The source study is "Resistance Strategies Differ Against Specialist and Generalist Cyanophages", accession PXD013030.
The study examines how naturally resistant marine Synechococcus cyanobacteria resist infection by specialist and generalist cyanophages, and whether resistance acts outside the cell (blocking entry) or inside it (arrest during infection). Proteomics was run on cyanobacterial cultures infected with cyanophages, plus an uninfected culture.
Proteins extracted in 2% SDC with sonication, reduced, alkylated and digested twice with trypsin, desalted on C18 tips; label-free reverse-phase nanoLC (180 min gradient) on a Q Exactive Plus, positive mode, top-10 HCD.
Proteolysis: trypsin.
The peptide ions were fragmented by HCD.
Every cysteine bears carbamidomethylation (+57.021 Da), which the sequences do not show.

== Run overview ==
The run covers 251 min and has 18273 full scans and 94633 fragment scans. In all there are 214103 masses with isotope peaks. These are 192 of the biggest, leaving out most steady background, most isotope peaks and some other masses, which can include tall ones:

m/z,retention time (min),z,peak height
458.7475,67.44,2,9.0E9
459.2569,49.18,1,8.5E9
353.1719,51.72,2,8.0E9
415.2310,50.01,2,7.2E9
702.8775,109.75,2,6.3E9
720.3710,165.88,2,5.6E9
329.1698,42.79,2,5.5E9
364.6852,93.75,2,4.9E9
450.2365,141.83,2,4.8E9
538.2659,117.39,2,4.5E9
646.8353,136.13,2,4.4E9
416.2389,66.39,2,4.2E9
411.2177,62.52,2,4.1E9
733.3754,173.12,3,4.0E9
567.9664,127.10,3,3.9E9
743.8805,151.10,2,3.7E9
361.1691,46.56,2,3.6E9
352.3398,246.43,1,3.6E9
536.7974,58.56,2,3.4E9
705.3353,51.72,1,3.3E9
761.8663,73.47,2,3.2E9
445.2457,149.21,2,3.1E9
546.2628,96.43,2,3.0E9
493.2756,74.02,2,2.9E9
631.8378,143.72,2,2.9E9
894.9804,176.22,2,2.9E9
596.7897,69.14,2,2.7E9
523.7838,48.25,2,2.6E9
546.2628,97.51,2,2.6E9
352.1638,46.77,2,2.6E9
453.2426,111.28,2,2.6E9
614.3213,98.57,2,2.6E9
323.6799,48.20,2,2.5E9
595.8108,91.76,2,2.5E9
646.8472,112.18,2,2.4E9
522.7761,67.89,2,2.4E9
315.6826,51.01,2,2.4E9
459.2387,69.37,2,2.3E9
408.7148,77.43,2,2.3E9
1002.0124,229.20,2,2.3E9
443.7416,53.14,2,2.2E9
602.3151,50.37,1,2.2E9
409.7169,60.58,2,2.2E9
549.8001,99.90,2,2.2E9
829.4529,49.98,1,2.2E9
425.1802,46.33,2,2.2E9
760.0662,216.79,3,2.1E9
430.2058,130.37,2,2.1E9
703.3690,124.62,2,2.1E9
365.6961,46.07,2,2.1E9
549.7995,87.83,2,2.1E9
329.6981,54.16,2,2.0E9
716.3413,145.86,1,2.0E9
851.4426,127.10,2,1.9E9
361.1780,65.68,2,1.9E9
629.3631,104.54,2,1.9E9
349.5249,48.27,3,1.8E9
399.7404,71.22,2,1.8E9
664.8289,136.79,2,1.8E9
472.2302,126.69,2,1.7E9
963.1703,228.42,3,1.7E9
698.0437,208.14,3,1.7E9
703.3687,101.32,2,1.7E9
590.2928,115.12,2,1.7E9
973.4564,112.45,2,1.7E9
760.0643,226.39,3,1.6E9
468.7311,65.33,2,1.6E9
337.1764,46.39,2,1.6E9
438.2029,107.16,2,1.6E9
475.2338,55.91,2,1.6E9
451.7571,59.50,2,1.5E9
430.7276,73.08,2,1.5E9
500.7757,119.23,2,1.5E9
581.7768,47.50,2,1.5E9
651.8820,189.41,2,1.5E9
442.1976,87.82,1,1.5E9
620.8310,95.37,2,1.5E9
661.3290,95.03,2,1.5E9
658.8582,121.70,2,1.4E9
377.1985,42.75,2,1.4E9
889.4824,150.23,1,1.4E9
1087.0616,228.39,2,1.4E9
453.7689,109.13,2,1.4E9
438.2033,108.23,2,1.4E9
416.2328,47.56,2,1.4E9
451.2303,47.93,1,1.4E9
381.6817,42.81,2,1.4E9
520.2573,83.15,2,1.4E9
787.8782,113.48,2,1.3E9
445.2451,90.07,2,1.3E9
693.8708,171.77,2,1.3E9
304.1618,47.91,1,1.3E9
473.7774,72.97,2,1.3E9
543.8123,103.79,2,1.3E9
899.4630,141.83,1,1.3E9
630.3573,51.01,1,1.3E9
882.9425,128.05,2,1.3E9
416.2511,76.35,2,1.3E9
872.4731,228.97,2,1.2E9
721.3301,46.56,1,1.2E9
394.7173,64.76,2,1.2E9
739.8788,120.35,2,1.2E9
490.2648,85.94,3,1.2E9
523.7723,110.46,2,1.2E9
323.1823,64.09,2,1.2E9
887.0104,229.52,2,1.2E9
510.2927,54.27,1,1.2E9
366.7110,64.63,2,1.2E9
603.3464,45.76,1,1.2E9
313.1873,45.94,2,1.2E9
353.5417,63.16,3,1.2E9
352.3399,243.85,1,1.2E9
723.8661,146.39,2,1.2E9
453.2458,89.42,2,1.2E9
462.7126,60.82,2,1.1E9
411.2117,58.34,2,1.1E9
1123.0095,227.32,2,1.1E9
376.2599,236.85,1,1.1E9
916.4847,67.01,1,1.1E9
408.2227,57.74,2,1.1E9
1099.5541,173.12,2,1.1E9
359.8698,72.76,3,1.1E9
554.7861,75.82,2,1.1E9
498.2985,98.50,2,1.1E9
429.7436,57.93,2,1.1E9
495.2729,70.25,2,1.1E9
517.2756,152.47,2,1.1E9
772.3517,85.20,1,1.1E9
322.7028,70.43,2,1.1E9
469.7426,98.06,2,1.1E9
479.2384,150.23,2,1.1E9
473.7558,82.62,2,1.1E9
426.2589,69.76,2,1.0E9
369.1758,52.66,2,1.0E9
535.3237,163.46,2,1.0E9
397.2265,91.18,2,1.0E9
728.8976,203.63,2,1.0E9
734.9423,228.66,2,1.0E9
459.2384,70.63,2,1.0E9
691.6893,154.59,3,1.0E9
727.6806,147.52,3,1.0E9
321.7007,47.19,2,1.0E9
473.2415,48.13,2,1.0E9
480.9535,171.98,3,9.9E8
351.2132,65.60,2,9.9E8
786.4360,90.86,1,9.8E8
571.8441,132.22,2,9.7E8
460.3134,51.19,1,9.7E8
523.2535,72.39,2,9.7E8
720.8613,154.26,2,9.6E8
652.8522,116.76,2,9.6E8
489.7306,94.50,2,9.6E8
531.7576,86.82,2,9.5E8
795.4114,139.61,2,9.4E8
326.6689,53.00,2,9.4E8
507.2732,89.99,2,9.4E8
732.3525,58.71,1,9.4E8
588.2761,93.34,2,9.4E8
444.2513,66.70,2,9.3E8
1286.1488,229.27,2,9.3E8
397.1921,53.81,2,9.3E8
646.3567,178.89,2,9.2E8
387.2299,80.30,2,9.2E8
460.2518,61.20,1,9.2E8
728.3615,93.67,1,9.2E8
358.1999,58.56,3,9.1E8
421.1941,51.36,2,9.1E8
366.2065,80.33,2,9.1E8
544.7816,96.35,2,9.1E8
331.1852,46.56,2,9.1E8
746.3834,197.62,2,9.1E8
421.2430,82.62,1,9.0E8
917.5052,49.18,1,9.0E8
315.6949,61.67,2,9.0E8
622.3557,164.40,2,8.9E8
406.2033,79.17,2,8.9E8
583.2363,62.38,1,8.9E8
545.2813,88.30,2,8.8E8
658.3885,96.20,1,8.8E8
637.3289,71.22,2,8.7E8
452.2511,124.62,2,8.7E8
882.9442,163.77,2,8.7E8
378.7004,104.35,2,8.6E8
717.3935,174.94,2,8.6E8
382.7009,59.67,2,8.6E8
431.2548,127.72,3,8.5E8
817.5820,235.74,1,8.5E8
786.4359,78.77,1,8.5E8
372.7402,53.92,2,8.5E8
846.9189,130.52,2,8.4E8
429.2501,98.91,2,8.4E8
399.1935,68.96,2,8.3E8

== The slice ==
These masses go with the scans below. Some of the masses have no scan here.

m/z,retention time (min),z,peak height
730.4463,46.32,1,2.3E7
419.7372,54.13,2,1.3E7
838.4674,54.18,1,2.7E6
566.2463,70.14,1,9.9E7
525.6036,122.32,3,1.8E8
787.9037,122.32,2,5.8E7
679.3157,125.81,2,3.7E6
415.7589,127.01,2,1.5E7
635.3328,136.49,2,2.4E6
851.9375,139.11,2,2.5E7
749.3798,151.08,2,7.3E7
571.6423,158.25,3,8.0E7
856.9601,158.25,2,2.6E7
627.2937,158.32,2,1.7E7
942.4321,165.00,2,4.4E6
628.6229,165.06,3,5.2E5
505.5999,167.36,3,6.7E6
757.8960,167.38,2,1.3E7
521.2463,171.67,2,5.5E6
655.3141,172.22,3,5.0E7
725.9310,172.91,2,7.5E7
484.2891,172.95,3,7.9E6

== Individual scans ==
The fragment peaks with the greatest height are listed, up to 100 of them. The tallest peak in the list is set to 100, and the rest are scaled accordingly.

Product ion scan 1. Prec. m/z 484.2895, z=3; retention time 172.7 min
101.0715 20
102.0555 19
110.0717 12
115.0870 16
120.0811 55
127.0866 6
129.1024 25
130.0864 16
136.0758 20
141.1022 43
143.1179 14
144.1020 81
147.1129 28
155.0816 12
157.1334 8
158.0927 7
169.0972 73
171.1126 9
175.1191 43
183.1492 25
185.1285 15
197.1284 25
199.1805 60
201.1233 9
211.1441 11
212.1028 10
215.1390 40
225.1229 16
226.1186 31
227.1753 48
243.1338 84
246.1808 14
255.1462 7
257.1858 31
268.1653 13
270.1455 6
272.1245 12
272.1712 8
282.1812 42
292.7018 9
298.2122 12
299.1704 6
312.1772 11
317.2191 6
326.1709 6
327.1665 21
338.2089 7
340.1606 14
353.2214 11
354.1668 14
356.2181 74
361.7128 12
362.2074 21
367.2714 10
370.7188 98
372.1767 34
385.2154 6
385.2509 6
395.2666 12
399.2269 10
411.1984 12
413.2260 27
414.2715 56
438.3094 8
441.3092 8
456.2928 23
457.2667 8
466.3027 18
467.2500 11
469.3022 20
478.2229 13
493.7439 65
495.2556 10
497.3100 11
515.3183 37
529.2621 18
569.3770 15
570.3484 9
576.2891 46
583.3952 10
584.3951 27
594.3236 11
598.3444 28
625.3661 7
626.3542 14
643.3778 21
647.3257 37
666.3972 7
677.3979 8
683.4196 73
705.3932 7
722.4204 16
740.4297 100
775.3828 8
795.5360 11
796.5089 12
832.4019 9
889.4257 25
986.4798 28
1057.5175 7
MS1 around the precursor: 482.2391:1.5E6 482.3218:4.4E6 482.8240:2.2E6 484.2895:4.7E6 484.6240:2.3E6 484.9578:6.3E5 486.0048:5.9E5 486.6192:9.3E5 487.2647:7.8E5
Possible peptides: {"ILEIEIPQTPAVK": 0.99}
Peak labels:
- 101.0715: imm Q
- 102.0555: imm E
- 129.1024: y1-H2O
- 130.0864: y1-NH3
- 147.1129: y1
- 199.1805: a2
- 227.1753: b2
- 246.1808: y2
- 268.1653: PAV internal
- 270.1455: TPA internal
- 317.2191: y3
- 327.1665: PQT internal
- 338.2089: b3-H2O
- 354.1668: EIE-H2O internal
- 356.2181: b3
- 361.7128: y7-H2O 2+
- 362.2074: y7-NH3 2+
- 370.7188: y7 2+
- 372.1767: EIE internal
- 414.2715: y4
- 441.3092: a4
- 469.3022: b4
- 495.2556: PQTPA internal
- 497.3100: y5-H2O
- 515.3183: y5
- 570.3484: a5
- 594.3236: PQTPAV internal
- 598.3444: b5
- 625.3661: y6-H2O
- 626.3542: y6-NH3
- 643.3778: y6
- 722.4204: y7-H2O
- 740.4297: y7

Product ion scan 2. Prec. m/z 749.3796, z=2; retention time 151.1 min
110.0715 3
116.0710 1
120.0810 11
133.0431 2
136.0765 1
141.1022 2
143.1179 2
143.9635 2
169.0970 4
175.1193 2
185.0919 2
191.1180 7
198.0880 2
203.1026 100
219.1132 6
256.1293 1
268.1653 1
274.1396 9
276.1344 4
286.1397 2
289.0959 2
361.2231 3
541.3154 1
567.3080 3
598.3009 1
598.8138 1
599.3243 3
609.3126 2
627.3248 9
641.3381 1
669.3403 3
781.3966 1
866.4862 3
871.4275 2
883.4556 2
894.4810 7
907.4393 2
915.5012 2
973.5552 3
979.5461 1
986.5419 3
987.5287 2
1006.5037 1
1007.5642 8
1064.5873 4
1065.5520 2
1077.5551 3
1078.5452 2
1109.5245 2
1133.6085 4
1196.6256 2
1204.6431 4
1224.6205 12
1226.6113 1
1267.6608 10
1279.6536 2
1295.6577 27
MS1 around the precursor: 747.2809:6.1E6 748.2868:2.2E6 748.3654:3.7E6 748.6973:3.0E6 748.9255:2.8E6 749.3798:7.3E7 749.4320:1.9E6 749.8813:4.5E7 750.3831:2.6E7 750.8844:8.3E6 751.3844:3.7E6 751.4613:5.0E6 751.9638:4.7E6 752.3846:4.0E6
Possible peptides: {"FAGITHPGLIGCAPS": 0.99}
Peak labels:
- 110.0715: imm H
- 120.0810: imm F
- 133.0431: imm C(cam)
- 141.1022: AP-CO internal
- 169.0970: AP internal
- 185.0919: y2-H2O
- 191.1180: a2
- 203.1026: y2
- 219.1132: b2
- 256.1293: y3-H2O
- 268.1653: PGL internal
- 274.1396: y3
- 276.1344: b3
- 289.0959: GCA internal
- 598.3009: PGLIGC internal
- 609.3126: b6-H2O
- 627.3248: b6
- 781.3966: b8
- 866.4862: a9
- 871.4275: y9
- 894.4810: b9
- 1007.5642: b10
- 1064.5873: b11
- 1196.6256: a12
- 1224.6205: b12
- 1267.6608: a13
- 1279.6536: y13
- 1295.6577: b13

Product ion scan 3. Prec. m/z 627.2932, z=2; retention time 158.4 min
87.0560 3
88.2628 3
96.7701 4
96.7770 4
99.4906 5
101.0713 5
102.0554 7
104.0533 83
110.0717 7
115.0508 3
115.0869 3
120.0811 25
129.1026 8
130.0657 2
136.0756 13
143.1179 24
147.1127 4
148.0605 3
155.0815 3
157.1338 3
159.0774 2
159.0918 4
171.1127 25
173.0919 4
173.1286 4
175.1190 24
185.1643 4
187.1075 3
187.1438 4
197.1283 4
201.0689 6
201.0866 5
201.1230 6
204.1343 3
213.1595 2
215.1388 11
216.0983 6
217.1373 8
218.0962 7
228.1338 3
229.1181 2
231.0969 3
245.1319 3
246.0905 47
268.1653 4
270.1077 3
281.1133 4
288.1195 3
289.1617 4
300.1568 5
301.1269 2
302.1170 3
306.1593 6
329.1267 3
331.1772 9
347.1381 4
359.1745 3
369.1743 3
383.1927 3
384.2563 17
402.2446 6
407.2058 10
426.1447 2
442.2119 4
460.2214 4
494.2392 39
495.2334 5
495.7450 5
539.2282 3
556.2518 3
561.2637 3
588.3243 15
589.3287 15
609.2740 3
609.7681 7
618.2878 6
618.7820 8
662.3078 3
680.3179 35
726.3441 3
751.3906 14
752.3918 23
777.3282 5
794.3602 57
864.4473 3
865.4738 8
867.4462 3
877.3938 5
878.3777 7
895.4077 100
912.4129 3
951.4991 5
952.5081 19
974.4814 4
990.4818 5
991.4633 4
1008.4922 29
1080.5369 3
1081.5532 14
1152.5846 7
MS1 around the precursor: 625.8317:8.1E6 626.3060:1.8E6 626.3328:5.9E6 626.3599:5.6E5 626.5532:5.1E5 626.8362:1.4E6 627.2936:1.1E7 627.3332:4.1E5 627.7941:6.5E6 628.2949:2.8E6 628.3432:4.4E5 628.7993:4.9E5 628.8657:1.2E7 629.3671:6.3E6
Possible peptides: {"GGMLTNWSTMR": 0.99}
Peak labels:
- 87.0560: a2
- 104.0533: imm M
- 115.0508: b2
- 159.0918: imm W
- 175.1190: y1
- 187.1438: LT-CO internal
- 197.1283: LT-H2O internal
- 215.1388: LT internal
- 216.0983: TN internal
- 217.1373: ML-CO internal
- 218.0962: a3
- 245.1319: ML internal
- 246.0905: b3
- 301.1269: NW internal
- 306.1593: y2
- 331.1772: a4
- 359.1745: b4
- 407.2058: y3
- 442.2119: b5-H2O
- 460.2214: b5
- 494.2392: y4
- 495.7450: y8-H2O 2+
- 556.2518: b6-H2O
- 561.2637: y9-H2O 2+
- 618.2878: prec-H2O 2+
- 618.7820: prec-NH3 2+
- 662.3078: y5-H2O
- 680.3179: y5
- 777.3282: y6-NH3
- 794.3602: y6
- 877.3938: y7-H2O
- 878.3777: y7-NH3
- 895.4077: y7
- 990.4818: y8-H2O
- 991.4633: y8-NH3
- 1008.4922: y8

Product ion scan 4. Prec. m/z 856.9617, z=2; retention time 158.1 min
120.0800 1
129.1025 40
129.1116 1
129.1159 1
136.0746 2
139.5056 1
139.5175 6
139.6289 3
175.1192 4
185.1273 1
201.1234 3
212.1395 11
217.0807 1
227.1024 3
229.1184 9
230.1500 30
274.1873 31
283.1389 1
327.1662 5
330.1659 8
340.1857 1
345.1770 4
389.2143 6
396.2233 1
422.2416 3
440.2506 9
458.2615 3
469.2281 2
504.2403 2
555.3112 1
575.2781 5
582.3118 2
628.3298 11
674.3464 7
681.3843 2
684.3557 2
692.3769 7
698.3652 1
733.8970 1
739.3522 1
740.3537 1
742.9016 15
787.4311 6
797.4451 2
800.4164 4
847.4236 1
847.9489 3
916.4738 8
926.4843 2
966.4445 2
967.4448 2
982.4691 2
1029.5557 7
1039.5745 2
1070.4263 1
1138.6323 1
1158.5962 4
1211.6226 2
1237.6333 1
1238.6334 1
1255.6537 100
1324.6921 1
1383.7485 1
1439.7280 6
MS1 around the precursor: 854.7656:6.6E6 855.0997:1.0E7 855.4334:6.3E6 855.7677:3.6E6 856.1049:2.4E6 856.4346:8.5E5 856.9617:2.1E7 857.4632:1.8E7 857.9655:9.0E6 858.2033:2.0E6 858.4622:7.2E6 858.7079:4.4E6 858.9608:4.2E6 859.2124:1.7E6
Possible peptides: {"IDTKPELEIVADDVR": 0.99}
Peak labels:
- 175.1192: y1
- 201.1234: a2
- 212.1395: TK-H2O internal
- 217.0807: DT internal
- 227.1024: PE internal
- 229.1184: b2
- 230.1500: TK internal
- 274.1873: y2
- 327.1662: DTK-H2O internal
- 330.1659: b3
- 340.1857: PEL internal
- 345.1770: DTK internal
- 389.2143: y3
- 440.2506: b4-H2O
- 458.2615: b4
- 469.2281: PELE internal
- 504.2403: y4
- 555.3112: b5
- 575.2781: y5
- 582.3118: PELEI internal
- 628.3298: y11 2+
- 674.3464: y6
- 681.3843: PELEIV internal
- 684.3557: b6
- 692.3769: y12 2+
- 733.8970: y13-H2O 2+
- 742.9016: y13 2+
- 787.4311: y7
- 797.4451: b7
- 800.4164: y14 2+
- 847.9489: prec-H2O 2+
- 916.4738: y8
- 926.4843: b8
- 1029.5557: y9
- 1039.5745: b9
- 1138.6323: b10
- 1158.5962: y10
- 1237.6333: y11-H2O
- 1238.6334: y11-NH3
- 1255.6537: y11
- 1324.6921: b12
- 1383.7485: y12
- 1439.7280: b13

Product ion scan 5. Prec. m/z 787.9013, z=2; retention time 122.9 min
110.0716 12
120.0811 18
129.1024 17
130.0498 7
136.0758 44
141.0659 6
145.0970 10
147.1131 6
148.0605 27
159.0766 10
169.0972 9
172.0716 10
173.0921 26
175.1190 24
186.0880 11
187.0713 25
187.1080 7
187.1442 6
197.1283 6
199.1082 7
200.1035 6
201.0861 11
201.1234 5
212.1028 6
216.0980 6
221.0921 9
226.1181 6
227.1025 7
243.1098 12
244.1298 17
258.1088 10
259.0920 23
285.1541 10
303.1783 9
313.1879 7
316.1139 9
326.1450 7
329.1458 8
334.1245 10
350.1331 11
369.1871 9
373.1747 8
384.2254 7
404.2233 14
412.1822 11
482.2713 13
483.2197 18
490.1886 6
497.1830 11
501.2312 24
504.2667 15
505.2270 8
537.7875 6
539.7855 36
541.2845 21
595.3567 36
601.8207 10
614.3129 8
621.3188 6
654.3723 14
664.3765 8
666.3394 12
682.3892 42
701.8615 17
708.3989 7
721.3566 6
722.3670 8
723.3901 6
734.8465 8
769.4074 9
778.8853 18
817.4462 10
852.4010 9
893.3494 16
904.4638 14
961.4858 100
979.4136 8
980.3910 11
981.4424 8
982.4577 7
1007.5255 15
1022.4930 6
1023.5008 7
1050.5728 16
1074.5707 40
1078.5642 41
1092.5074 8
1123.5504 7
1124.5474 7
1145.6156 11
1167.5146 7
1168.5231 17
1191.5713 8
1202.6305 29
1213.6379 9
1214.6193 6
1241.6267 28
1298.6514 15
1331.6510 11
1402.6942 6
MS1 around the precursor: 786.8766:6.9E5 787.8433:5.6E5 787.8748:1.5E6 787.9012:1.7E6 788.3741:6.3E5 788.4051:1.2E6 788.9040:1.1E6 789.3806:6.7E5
Possible peptides: not identified

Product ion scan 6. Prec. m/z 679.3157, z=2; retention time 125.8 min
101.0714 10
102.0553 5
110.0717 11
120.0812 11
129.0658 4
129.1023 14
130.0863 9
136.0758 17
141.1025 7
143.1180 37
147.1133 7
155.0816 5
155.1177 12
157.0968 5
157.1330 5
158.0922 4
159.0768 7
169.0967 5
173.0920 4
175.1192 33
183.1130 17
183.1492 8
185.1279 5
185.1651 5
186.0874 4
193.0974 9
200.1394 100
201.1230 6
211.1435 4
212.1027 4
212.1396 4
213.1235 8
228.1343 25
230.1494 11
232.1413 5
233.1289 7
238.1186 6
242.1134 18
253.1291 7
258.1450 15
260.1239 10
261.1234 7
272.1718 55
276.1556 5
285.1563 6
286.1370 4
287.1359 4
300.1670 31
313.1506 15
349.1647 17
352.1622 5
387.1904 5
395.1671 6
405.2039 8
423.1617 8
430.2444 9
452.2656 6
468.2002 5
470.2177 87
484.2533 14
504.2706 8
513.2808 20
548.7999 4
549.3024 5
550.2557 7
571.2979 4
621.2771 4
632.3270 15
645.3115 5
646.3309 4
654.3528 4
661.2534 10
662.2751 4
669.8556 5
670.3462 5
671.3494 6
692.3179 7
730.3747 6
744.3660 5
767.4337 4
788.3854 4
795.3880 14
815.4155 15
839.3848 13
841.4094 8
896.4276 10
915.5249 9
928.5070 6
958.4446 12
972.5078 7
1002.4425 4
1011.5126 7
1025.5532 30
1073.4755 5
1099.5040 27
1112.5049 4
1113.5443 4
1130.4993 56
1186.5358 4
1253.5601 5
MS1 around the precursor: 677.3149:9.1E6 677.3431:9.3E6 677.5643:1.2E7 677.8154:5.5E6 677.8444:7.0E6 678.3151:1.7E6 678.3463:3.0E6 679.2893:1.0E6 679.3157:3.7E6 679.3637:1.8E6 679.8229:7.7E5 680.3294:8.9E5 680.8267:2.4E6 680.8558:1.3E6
Possible peptides: {"NIGDYYGAVEEK": 0.99}
Peak labels:
- 102.0553: imm E
- 129.1023: y1-H2O
- 130.0863: y1-NH3
- 136.0758: imm Y
- 147.1133: y1
- 200.1394: a2
- 228.1343: b2
- 258.1450: y2-H2O
- 276.1556: y2
- 285.1563: b3
- 387.1904: y3-H2O
- 405.2039: y3
- 504.2706: y4
- 632.3270: y6
- 795.3880: y7
- 958.4446: y8
- 1073.4755: y9
- 1112.5049: y10-H2O
- 1130.4993: y10

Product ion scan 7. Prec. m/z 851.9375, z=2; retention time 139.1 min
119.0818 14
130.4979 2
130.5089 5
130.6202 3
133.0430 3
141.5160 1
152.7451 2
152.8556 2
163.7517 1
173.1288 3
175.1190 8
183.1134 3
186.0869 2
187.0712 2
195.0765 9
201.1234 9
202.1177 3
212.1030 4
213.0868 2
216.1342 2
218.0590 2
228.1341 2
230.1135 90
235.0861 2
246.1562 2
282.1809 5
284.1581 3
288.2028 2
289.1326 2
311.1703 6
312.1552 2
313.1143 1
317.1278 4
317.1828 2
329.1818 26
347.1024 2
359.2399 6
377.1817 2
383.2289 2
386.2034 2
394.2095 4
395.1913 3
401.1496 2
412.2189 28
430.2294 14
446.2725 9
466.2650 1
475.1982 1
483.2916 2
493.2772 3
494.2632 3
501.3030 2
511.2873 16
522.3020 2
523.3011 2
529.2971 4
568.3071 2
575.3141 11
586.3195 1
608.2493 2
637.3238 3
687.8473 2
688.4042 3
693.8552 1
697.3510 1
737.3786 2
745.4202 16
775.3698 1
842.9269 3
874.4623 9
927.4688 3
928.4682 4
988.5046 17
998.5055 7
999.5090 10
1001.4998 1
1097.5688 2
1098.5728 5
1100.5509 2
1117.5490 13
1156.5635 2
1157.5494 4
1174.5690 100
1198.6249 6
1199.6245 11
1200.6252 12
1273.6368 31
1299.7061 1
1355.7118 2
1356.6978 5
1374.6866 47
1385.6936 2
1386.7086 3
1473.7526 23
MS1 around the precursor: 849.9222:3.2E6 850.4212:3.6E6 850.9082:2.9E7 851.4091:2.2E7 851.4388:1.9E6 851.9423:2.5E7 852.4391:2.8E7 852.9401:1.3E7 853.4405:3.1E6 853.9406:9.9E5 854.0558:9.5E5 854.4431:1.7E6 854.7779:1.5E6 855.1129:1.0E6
Possible peptides: {"TQVTVGENEGIESALR": 0.99}
Peak labels:
- 173.1288: VT-CO internal
- 175.1190: y1
- 183.1134: VT-H2O internal
- 187.0712: GE internal
- 201.1234: VT internal
- 202.1177: a2
- 212.1030: b2-H2O
- 213.0868: b2-NH3
- 228.1341: QV internal
- 230.1135: b2
- 288.2028: y2
- 311.1703: b3-H2O
- 312.1552: b3-NH3
- 329.1818: b3
- 359.2399: y3
- 412.2189: b4-H2O
- 430.2294: b4
- 446.2725: y4
- 501.3030: a5
- 511.2873: b5-H2O
- 529.2971: b5
- 568.3071: b6-H2O
- 575.3141: y5
- 586.3195: b6
- 637.3238: y12 2+
- 687.8473: y13 2+
- 688.4042: y6
- 697.3510: b7-H2O
- 737.3786: y14 2+
- 745.4202: y7
- 842.9269: prec-H2O 2+
- 874.4623: y8
- 988.5046: y9
- 1117.5490: y10
- 1156.5635: y11-H2O
- 1157.5494: y11-NH3
- 1174.5690: y11
- 1273.6368: y12
- 1374.6866: y13
- 1473.7526: y14

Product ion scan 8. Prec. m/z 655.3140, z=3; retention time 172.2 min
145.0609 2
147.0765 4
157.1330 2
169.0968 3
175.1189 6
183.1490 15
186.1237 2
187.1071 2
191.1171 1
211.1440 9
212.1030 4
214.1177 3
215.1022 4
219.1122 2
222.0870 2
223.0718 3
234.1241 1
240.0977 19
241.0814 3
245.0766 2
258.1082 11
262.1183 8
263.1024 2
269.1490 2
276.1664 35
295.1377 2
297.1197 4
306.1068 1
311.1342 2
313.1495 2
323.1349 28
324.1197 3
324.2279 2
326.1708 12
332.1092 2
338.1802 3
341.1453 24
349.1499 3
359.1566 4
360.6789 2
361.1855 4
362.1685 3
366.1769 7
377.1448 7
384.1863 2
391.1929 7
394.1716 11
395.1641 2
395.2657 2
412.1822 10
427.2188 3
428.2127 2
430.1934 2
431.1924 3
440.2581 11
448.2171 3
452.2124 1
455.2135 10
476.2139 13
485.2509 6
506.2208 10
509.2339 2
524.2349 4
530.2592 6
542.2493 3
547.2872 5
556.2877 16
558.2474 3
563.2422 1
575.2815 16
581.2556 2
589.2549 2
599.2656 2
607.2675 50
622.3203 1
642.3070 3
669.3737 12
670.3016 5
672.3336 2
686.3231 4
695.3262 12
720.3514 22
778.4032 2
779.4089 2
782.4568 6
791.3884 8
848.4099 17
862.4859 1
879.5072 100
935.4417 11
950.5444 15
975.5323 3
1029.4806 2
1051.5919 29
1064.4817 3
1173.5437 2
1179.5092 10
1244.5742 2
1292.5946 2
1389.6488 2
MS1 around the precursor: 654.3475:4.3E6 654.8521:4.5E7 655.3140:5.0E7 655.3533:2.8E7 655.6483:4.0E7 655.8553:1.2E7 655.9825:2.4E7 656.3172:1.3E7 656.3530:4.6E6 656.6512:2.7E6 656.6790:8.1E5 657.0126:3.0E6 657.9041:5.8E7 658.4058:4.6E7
Possible peptides: none found

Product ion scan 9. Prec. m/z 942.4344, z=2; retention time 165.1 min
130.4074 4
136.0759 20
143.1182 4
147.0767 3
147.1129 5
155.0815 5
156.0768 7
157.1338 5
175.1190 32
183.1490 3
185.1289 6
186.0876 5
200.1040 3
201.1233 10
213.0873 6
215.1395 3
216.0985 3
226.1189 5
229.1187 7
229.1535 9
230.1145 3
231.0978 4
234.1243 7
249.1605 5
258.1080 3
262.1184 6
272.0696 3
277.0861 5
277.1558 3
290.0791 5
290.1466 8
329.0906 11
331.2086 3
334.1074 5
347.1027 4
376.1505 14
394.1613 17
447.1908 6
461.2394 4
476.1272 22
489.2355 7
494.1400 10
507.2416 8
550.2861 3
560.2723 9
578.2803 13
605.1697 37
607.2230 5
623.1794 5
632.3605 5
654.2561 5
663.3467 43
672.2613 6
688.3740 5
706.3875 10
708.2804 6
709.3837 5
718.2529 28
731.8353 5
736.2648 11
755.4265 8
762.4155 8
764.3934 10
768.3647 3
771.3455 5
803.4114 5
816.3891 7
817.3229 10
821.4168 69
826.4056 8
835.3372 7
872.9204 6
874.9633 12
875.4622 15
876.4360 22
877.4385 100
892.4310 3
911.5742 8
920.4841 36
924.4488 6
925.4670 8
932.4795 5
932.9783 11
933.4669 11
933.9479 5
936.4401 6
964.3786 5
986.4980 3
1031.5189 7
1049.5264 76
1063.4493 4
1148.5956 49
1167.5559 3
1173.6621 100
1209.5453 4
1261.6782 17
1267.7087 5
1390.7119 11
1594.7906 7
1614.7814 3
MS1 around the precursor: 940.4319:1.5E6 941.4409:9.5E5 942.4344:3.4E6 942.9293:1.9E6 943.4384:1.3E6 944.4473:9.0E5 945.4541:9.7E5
Possible peptides: {"ECGM[Oxidation]ELVEVGTPYLDR": 0.99}
Peak labels:
- 136.0759: imm Y
- 175.1190: y1
- 201.1233: VE-CO internal
- 229.1187: VE internal
- 249.1605: YL-CO internal
- 272.0696: b2-H2O
- 277.0861: M[Oxidation]E internal
- 277.1558: YL internal
- 290.0791: b2
- 290.1466: y2
- 329.0906: b3-H2O
- 334.1074: GM[Oxidation]E internal
- 347.1027: b3
- 447.1908: GM[Oxidation]EL internal
- 476.1272: b4-H2O
- 489.2355: M[Oxidation]ELV internal
- 494.1400: b4
- 605.1697: b5-H2O
- 623.1794: b5
- 663.3467: y5
- 718.2529: b6-H2O
- 736.2648: b6
- 764.3934: y6
- 803.4114: y7-H2O
- 817.3229: b7-H2O
- 821.4168: y7
- 835.3372: b7
- 920.4841: y8
- 964.3786: b8
- 1031.5189: y9-H2O
- 1049.5264: y9
- 1063.4493: b9
- 1148.5956: y10
- 1261.6782: y11
- 1390.7119: y12
- 1594.7906: y14

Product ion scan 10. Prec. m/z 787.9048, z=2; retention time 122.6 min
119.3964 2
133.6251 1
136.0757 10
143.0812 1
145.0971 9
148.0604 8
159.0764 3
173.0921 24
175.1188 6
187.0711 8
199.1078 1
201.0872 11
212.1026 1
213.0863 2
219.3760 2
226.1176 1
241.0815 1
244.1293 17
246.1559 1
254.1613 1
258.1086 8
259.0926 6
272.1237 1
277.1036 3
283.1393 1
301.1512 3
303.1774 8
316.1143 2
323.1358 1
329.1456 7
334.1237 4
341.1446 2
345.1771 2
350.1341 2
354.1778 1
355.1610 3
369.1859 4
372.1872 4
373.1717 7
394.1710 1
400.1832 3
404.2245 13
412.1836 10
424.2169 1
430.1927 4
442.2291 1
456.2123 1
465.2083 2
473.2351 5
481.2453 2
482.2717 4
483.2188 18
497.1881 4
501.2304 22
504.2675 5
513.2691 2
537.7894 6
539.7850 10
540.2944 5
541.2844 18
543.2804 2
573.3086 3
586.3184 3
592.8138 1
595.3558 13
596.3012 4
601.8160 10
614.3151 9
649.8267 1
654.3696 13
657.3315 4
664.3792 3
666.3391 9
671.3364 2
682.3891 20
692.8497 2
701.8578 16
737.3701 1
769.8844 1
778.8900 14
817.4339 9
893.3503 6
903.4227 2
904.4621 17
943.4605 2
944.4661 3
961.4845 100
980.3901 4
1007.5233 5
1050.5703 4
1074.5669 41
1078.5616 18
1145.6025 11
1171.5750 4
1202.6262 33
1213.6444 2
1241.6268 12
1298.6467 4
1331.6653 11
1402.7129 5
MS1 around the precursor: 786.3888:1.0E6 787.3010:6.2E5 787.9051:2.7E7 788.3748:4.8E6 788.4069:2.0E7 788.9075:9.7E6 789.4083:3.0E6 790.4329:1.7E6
Possible peptides: not identified

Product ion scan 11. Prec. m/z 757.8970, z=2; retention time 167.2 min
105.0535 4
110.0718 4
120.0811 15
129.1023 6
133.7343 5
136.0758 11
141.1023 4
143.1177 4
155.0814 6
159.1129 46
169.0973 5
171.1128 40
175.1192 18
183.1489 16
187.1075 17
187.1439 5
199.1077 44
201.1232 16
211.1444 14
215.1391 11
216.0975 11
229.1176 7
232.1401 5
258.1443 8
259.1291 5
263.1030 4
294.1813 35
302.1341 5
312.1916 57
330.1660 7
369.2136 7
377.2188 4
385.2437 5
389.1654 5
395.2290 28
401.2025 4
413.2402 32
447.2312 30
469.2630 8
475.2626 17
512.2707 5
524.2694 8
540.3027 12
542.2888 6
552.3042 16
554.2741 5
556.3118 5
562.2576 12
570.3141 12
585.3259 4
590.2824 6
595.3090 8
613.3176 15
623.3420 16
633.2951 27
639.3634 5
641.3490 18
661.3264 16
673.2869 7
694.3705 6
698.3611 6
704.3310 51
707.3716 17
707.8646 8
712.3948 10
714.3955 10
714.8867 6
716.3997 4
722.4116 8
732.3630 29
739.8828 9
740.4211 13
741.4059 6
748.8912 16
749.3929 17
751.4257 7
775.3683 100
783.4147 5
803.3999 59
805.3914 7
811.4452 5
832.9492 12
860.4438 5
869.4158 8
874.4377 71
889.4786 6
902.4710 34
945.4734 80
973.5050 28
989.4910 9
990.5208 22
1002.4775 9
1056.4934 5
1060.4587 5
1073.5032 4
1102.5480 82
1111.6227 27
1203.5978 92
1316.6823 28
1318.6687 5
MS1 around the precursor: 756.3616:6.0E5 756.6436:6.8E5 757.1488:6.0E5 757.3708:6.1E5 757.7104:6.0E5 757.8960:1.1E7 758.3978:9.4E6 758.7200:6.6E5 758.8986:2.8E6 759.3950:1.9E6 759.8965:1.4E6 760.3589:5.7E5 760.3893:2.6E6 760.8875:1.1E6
Possible peptides: {"TPITEAIAAADTQGR": 0.98}
Peak labels:
- 171.1128: a2
- 175.1192: y1
- 199.1077: b2
- 232.1401: y2
- 294.1813: b3-H2O
- 302.1341: TEA internal
- 312.1916: b3
- 385.2437: a4
- 395.2290: b4-H2O
- 413.2402: b4
- 512.2707: PITEA internal
- 524.2694: b5-H2O
- 585.3259: a6
- 595.3090: b6-H2O
- 613.3176: b6
- 698.3611: y14-H2O 2+
- 707.3716: y14 2+
- 748.8912: prec-H2O 2+
- 749.3929: prec-H2O 2+ isotope
- 902.4710: y9
- 973.5050: y10
- 1102.5480: y11
- 1203.5978: y12
- 1316.6823: y13

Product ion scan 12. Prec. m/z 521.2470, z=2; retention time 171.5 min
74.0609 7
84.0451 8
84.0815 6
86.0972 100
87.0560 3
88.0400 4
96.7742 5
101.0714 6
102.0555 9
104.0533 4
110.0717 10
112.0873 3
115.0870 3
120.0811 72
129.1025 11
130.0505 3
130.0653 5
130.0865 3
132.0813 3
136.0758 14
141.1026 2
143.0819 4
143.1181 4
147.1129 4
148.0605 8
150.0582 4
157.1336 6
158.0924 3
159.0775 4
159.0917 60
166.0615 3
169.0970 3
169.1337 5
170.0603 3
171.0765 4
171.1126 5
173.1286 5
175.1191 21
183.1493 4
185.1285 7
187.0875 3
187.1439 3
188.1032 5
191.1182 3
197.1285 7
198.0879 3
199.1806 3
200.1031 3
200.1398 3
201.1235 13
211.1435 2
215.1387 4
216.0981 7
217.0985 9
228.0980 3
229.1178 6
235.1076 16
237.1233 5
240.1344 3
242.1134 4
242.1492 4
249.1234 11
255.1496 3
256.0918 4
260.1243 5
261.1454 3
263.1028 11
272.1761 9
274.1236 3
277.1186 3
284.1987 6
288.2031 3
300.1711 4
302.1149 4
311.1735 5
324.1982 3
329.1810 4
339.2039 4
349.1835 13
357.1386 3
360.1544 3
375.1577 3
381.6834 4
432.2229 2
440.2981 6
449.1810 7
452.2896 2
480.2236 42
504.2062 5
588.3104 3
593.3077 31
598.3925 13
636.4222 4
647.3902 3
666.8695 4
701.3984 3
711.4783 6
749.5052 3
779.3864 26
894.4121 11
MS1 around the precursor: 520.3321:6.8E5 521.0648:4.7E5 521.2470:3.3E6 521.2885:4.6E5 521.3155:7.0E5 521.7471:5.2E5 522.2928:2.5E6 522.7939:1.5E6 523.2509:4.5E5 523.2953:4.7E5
Possible peptides: {"FDWLMSSR": 0.99}
Peak labels:
- 86.0972: imm L/I
- 88.0400: imm D
- 104.0533: imm M
- 112.0873: imm R-NH3
- 120.0811: imm F
- 158.0924: y1-NH3
- 159.0917: imm W
- 175.1191: y1
- 235.1076: a2
- 263.1028: b2
- 272.1761: WL-CO internal
- 300.1711: WL internal
- 302.1149: DW internal
- 349.1835: y3
- 381.6834: y6-NH3 2+
- 449.1810: b3
- 480.2236: y4
- 593.3077: y5
- 779.3864: y6
- 894.4121: y7

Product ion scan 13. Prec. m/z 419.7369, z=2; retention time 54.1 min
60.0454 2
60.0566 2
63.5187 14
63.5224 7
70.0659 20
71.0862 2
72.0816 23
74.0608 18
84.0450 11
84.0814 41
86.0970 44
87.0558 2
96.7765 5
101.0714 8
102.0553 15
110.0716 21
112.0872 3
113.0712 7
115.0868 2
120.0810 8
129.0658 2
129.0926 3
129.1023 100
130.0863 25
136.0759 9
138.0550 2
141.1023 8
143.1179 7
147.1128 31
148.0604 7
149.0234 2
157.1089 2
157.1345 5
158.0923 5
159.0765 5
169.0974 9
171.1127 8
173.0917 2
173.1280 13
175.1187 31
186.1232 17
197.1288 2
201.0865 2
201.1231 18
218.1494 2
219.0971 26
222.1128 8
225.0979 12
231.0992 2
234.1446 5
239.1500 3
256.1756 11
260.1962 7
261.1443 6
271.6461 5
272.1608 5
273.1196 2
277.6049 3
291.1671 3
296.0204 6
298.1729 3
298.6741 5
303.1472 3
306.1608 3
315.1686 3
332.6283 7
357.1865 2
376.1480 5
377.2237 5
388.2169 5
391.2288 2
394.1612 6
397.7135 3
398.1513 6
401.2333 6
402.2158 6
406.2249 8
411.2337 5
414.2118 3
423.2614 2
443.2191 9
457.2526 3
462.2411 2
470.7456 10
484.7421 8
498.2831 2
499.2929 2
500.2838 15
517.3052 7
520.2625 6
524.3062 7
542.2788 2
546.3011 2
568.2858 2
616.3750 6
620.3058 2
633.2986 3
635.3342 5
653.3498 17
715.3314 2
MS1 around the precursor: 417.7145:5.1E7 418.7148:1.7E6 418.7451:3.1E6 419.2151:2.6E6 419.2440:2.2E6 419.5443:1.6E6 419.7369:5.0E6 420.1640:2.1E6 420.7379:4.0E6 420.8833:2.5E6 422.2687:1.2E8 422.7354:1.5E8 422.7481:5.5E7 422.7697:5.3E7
Possible peptides: {"GKETYLK": 0.99}
Peak labels:
- 74.0608: imm T
- 84.0450: imm E-H2O
- 84.0814: imm K-NH3
- 86.0970: imm L/I
- 102.0553: imm E
- 129.1023: y1-H2O
- 130.0863: y1-NH3
- 136.0759: imm Y
- 147.1128: y1
- 169.0974: b2-NH3
- 186.1232: b2
- 260.1962: y2
- 315.1686: b3
- 376.1480: ETY-H2O internal
- 391.2288: y6 2+
- 394.1612: ETY internal
- 423.2614: y3
- 524.3062: y4
- 635.3342: y5-H2O
- 653.3498: y5

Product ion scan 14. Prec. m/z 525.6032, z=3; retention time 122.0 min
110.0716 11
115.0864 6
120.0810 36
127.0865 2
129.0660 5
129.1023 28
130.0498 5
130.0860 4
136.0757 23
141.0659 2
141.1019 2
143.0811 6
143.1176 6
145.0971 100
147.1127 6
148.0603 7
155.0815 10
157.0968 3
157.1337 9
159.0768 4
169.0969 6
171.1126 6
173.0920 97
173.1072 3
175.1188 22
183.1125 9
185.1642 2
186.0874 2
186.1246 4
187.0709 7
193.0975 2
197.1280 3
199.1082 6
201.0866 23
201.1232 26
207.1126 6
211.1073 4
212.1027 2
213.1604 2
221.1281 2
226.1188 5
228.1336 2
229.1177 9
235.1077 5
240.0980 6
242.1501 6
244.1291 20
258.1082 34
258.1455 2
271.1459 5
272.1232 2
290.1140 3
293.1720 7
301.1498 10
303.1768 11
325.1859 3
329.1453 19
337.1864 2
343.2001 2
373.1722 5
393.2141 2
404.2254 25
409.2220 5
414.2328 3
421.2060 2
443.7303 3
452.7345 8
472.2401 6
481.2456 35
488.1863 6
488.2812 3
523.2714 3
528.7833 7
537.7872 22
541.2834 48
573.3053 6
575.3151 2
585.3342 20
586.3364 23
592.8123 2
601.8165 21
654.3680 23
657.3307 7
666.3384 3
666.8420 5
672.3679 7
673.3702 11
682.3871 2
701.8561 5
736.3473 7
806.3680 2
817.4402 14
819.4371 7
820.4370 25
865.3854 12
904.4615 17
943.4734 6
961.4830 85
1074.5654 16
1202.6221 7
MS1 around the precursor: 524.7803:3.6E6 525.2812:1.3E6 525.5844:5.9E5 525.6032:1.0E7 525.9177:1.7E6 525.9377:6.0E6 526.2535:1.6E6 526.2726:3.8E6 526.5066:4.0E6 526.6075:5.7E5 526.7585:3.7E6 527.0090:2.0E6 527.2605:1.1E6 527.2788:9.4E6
Possible peptides: unknown

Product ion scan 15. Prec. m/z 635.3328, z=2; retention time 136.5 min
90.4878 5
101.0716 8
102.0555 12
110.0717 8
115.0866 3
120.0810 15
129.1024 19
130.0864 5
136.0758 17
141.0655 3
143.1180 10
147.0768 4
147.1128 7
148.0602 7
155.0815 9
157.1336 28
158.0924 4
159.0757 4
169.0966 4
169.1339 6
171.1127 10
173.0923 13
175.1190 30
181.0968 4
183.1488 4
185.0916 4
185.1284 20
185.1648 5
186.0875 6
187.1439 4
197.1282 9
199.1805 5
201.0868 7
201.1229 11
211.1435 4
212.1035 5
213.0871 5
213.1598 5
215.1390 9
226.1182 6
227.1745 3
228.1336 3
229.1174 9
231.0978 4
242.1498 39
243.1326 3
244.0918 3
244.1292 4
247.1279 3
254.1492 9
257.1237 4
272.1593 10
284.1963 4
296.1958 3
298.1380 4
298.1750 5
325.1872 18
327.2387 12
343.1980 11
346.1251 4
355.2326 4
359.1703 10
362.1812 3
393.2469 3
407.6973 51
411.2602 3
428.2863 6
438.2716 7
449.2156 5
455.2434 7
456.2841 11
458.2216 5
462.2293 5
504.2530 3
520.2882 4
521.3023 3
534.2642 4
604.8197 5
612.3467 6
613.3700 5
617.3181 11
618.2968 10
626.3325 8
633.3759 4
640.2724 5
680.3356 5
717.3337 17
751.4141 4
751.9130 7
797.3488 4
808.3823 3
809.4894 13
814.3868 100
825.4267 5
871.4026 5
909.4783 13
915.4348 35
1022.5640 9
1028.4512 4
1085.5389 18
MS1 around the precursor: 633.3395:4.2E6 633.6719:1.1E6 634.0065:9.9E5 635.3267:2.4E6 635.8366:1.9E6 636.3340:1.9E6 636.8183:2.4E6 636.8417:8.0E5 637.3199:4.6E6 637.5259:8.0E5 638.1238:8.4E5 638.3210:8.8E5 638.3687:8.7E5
Possible peptides: {"ALGLTPPQMADR": 0.99}
Peak labels:
- 101.0716: imm Q
- 143.1180: LG-CO internal
- 157.1336: a2
- 158.0924: y1-NH3
- 171.1127: LG internal
- 175.1190: y1
- 185.1284: b2
- 187.1439: LT-CO internal
- 197.1282: LT-H2O internal
- 215.1390: LT internal
- 226.1182: PQ internal
- 242.1498: b3
- 254.1492: GLT-H2O internal
- 272.1593: GLT internal
- 284.1963: LGL internal
- 327.2387: a4
- 355.2326: b4
- 359.1703: y6 2+
- 407.6973: y7 2+
- 428.2863: a5
- 438.2716: b5-H2O
- 449.2156: y8-H2O 2+
- 456.2841: b5
- 458.2216: y8 2+
- 534.2642: y10-H2O 2+
- 626.3325: prec-H2O 2+
- 640.2724: PPQMAD internal
- 717.3337: y6
- 814.3868: y7
- 909.4783: b9
- 915.4348: y8
- 1085.5389: y10

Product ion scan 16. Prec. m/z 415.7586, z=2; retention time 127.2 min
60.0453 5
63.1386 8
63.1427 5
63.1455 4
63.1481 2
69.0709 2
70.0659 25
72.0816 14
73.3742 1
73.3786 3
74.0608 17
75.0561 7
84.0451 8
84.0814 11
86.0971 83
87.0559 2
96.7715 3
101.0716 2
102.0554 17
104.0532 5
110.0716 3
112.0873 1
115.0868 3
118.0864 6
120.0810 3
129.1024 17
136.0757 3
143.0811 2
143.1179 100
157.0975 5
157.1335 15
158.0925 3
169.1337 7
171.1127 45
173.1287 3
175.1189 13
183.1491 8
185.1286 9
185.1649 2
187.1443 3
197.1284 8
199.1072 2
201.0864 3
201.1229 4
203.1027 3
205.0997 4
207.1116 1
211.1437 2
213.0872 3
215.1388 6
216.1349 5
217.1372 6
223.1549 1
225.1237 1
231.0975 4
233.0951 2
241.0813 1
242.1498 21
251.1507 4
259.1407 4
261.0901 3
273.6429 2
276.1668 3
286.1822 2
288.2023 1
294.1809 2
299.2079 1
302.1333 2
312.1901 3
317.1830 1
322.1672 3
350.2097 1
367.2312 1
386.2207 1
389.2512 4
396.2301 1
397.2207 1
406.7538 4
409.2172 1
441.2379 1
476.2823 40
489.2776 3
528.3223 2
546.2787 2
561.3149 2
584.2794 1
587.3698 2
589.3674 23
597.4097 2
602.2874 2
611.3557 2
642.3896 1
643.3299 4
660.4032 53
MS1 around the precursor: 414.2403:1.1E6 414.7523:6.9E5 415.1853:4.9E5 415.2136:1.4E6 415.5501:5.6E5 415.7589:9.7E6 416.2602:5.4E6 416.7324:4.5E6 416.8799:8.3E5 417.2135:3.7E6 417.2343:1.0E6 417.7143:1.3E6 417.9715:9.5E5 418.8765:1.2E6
Possible peptides: {"GIALSLTR": 0.95}
Peak labels:
- 60.0453: imm S
- 74.0608: imm T
- 86.0971: imm L/I
- 112.0873: imm R-NH3
- 143.1179: a2
- 157.1335: IA-CO internal
- 158.0925: y1-NH3
- 171.1127: b2
- 173.1287: LS-CO internal
- 175.1189: y1
- 185.1286: IA internal
- 187.1443: LT-CO internal
- 197.1284: LT-H2O internal
- 201.1229: LS internal
- 215.1388: LT internal
- 242.1498: b3
- 259.1407: y2-NH3
- 276.1668: y2
- 286.1822: y5-H2O 2+
- 389.2512: y3
- 406.7538: prec-H2O 2+
- 476.2823: y4
- 589.3674: y5
- 642.3896: y6-H2O
- 660.4032: y6

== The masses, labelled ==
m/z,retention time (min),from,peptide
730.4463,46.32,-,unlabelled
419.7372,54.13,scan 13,GKETYLK
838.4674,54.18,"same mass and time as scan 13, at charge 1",GKETYLK
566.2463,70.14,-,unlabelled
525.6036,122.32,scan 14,unlabelled
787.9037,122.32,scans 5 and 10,unlabelled
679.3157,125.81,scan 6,NIGDYYGAVEEK
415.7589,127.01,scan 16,GIALSLTR
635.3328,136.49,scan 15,ALGLTPPQMADR
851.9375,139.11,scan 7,TQVTVGENEGIESALR
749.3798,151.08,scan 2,FAGITHPGLIGCAPS
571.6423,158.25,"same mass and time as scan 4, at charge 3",IDTKPELEIVADDVR
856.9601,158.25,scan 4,IDTKPELEIVADDVR
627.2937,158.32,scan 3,GGMLTNWSTMR
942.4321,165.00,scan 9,ECGM[Oxidation]ELVEVGTPYLDR
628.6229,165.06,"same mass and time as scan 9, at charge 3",ECGM[Oxidation]ELVEVGTPYLDR
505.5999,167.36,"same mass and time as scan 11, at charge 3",TPITEAIAAADTQGR
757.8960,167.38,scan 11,TPITEAIAAADTQGR
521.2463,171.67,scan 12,FDWLMSSR
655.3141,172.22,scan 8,unlabelled
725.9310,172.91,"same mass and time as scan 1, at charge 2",ILEIEIPQTPAVK
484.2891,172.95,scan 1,ILEIEIPQTPAVK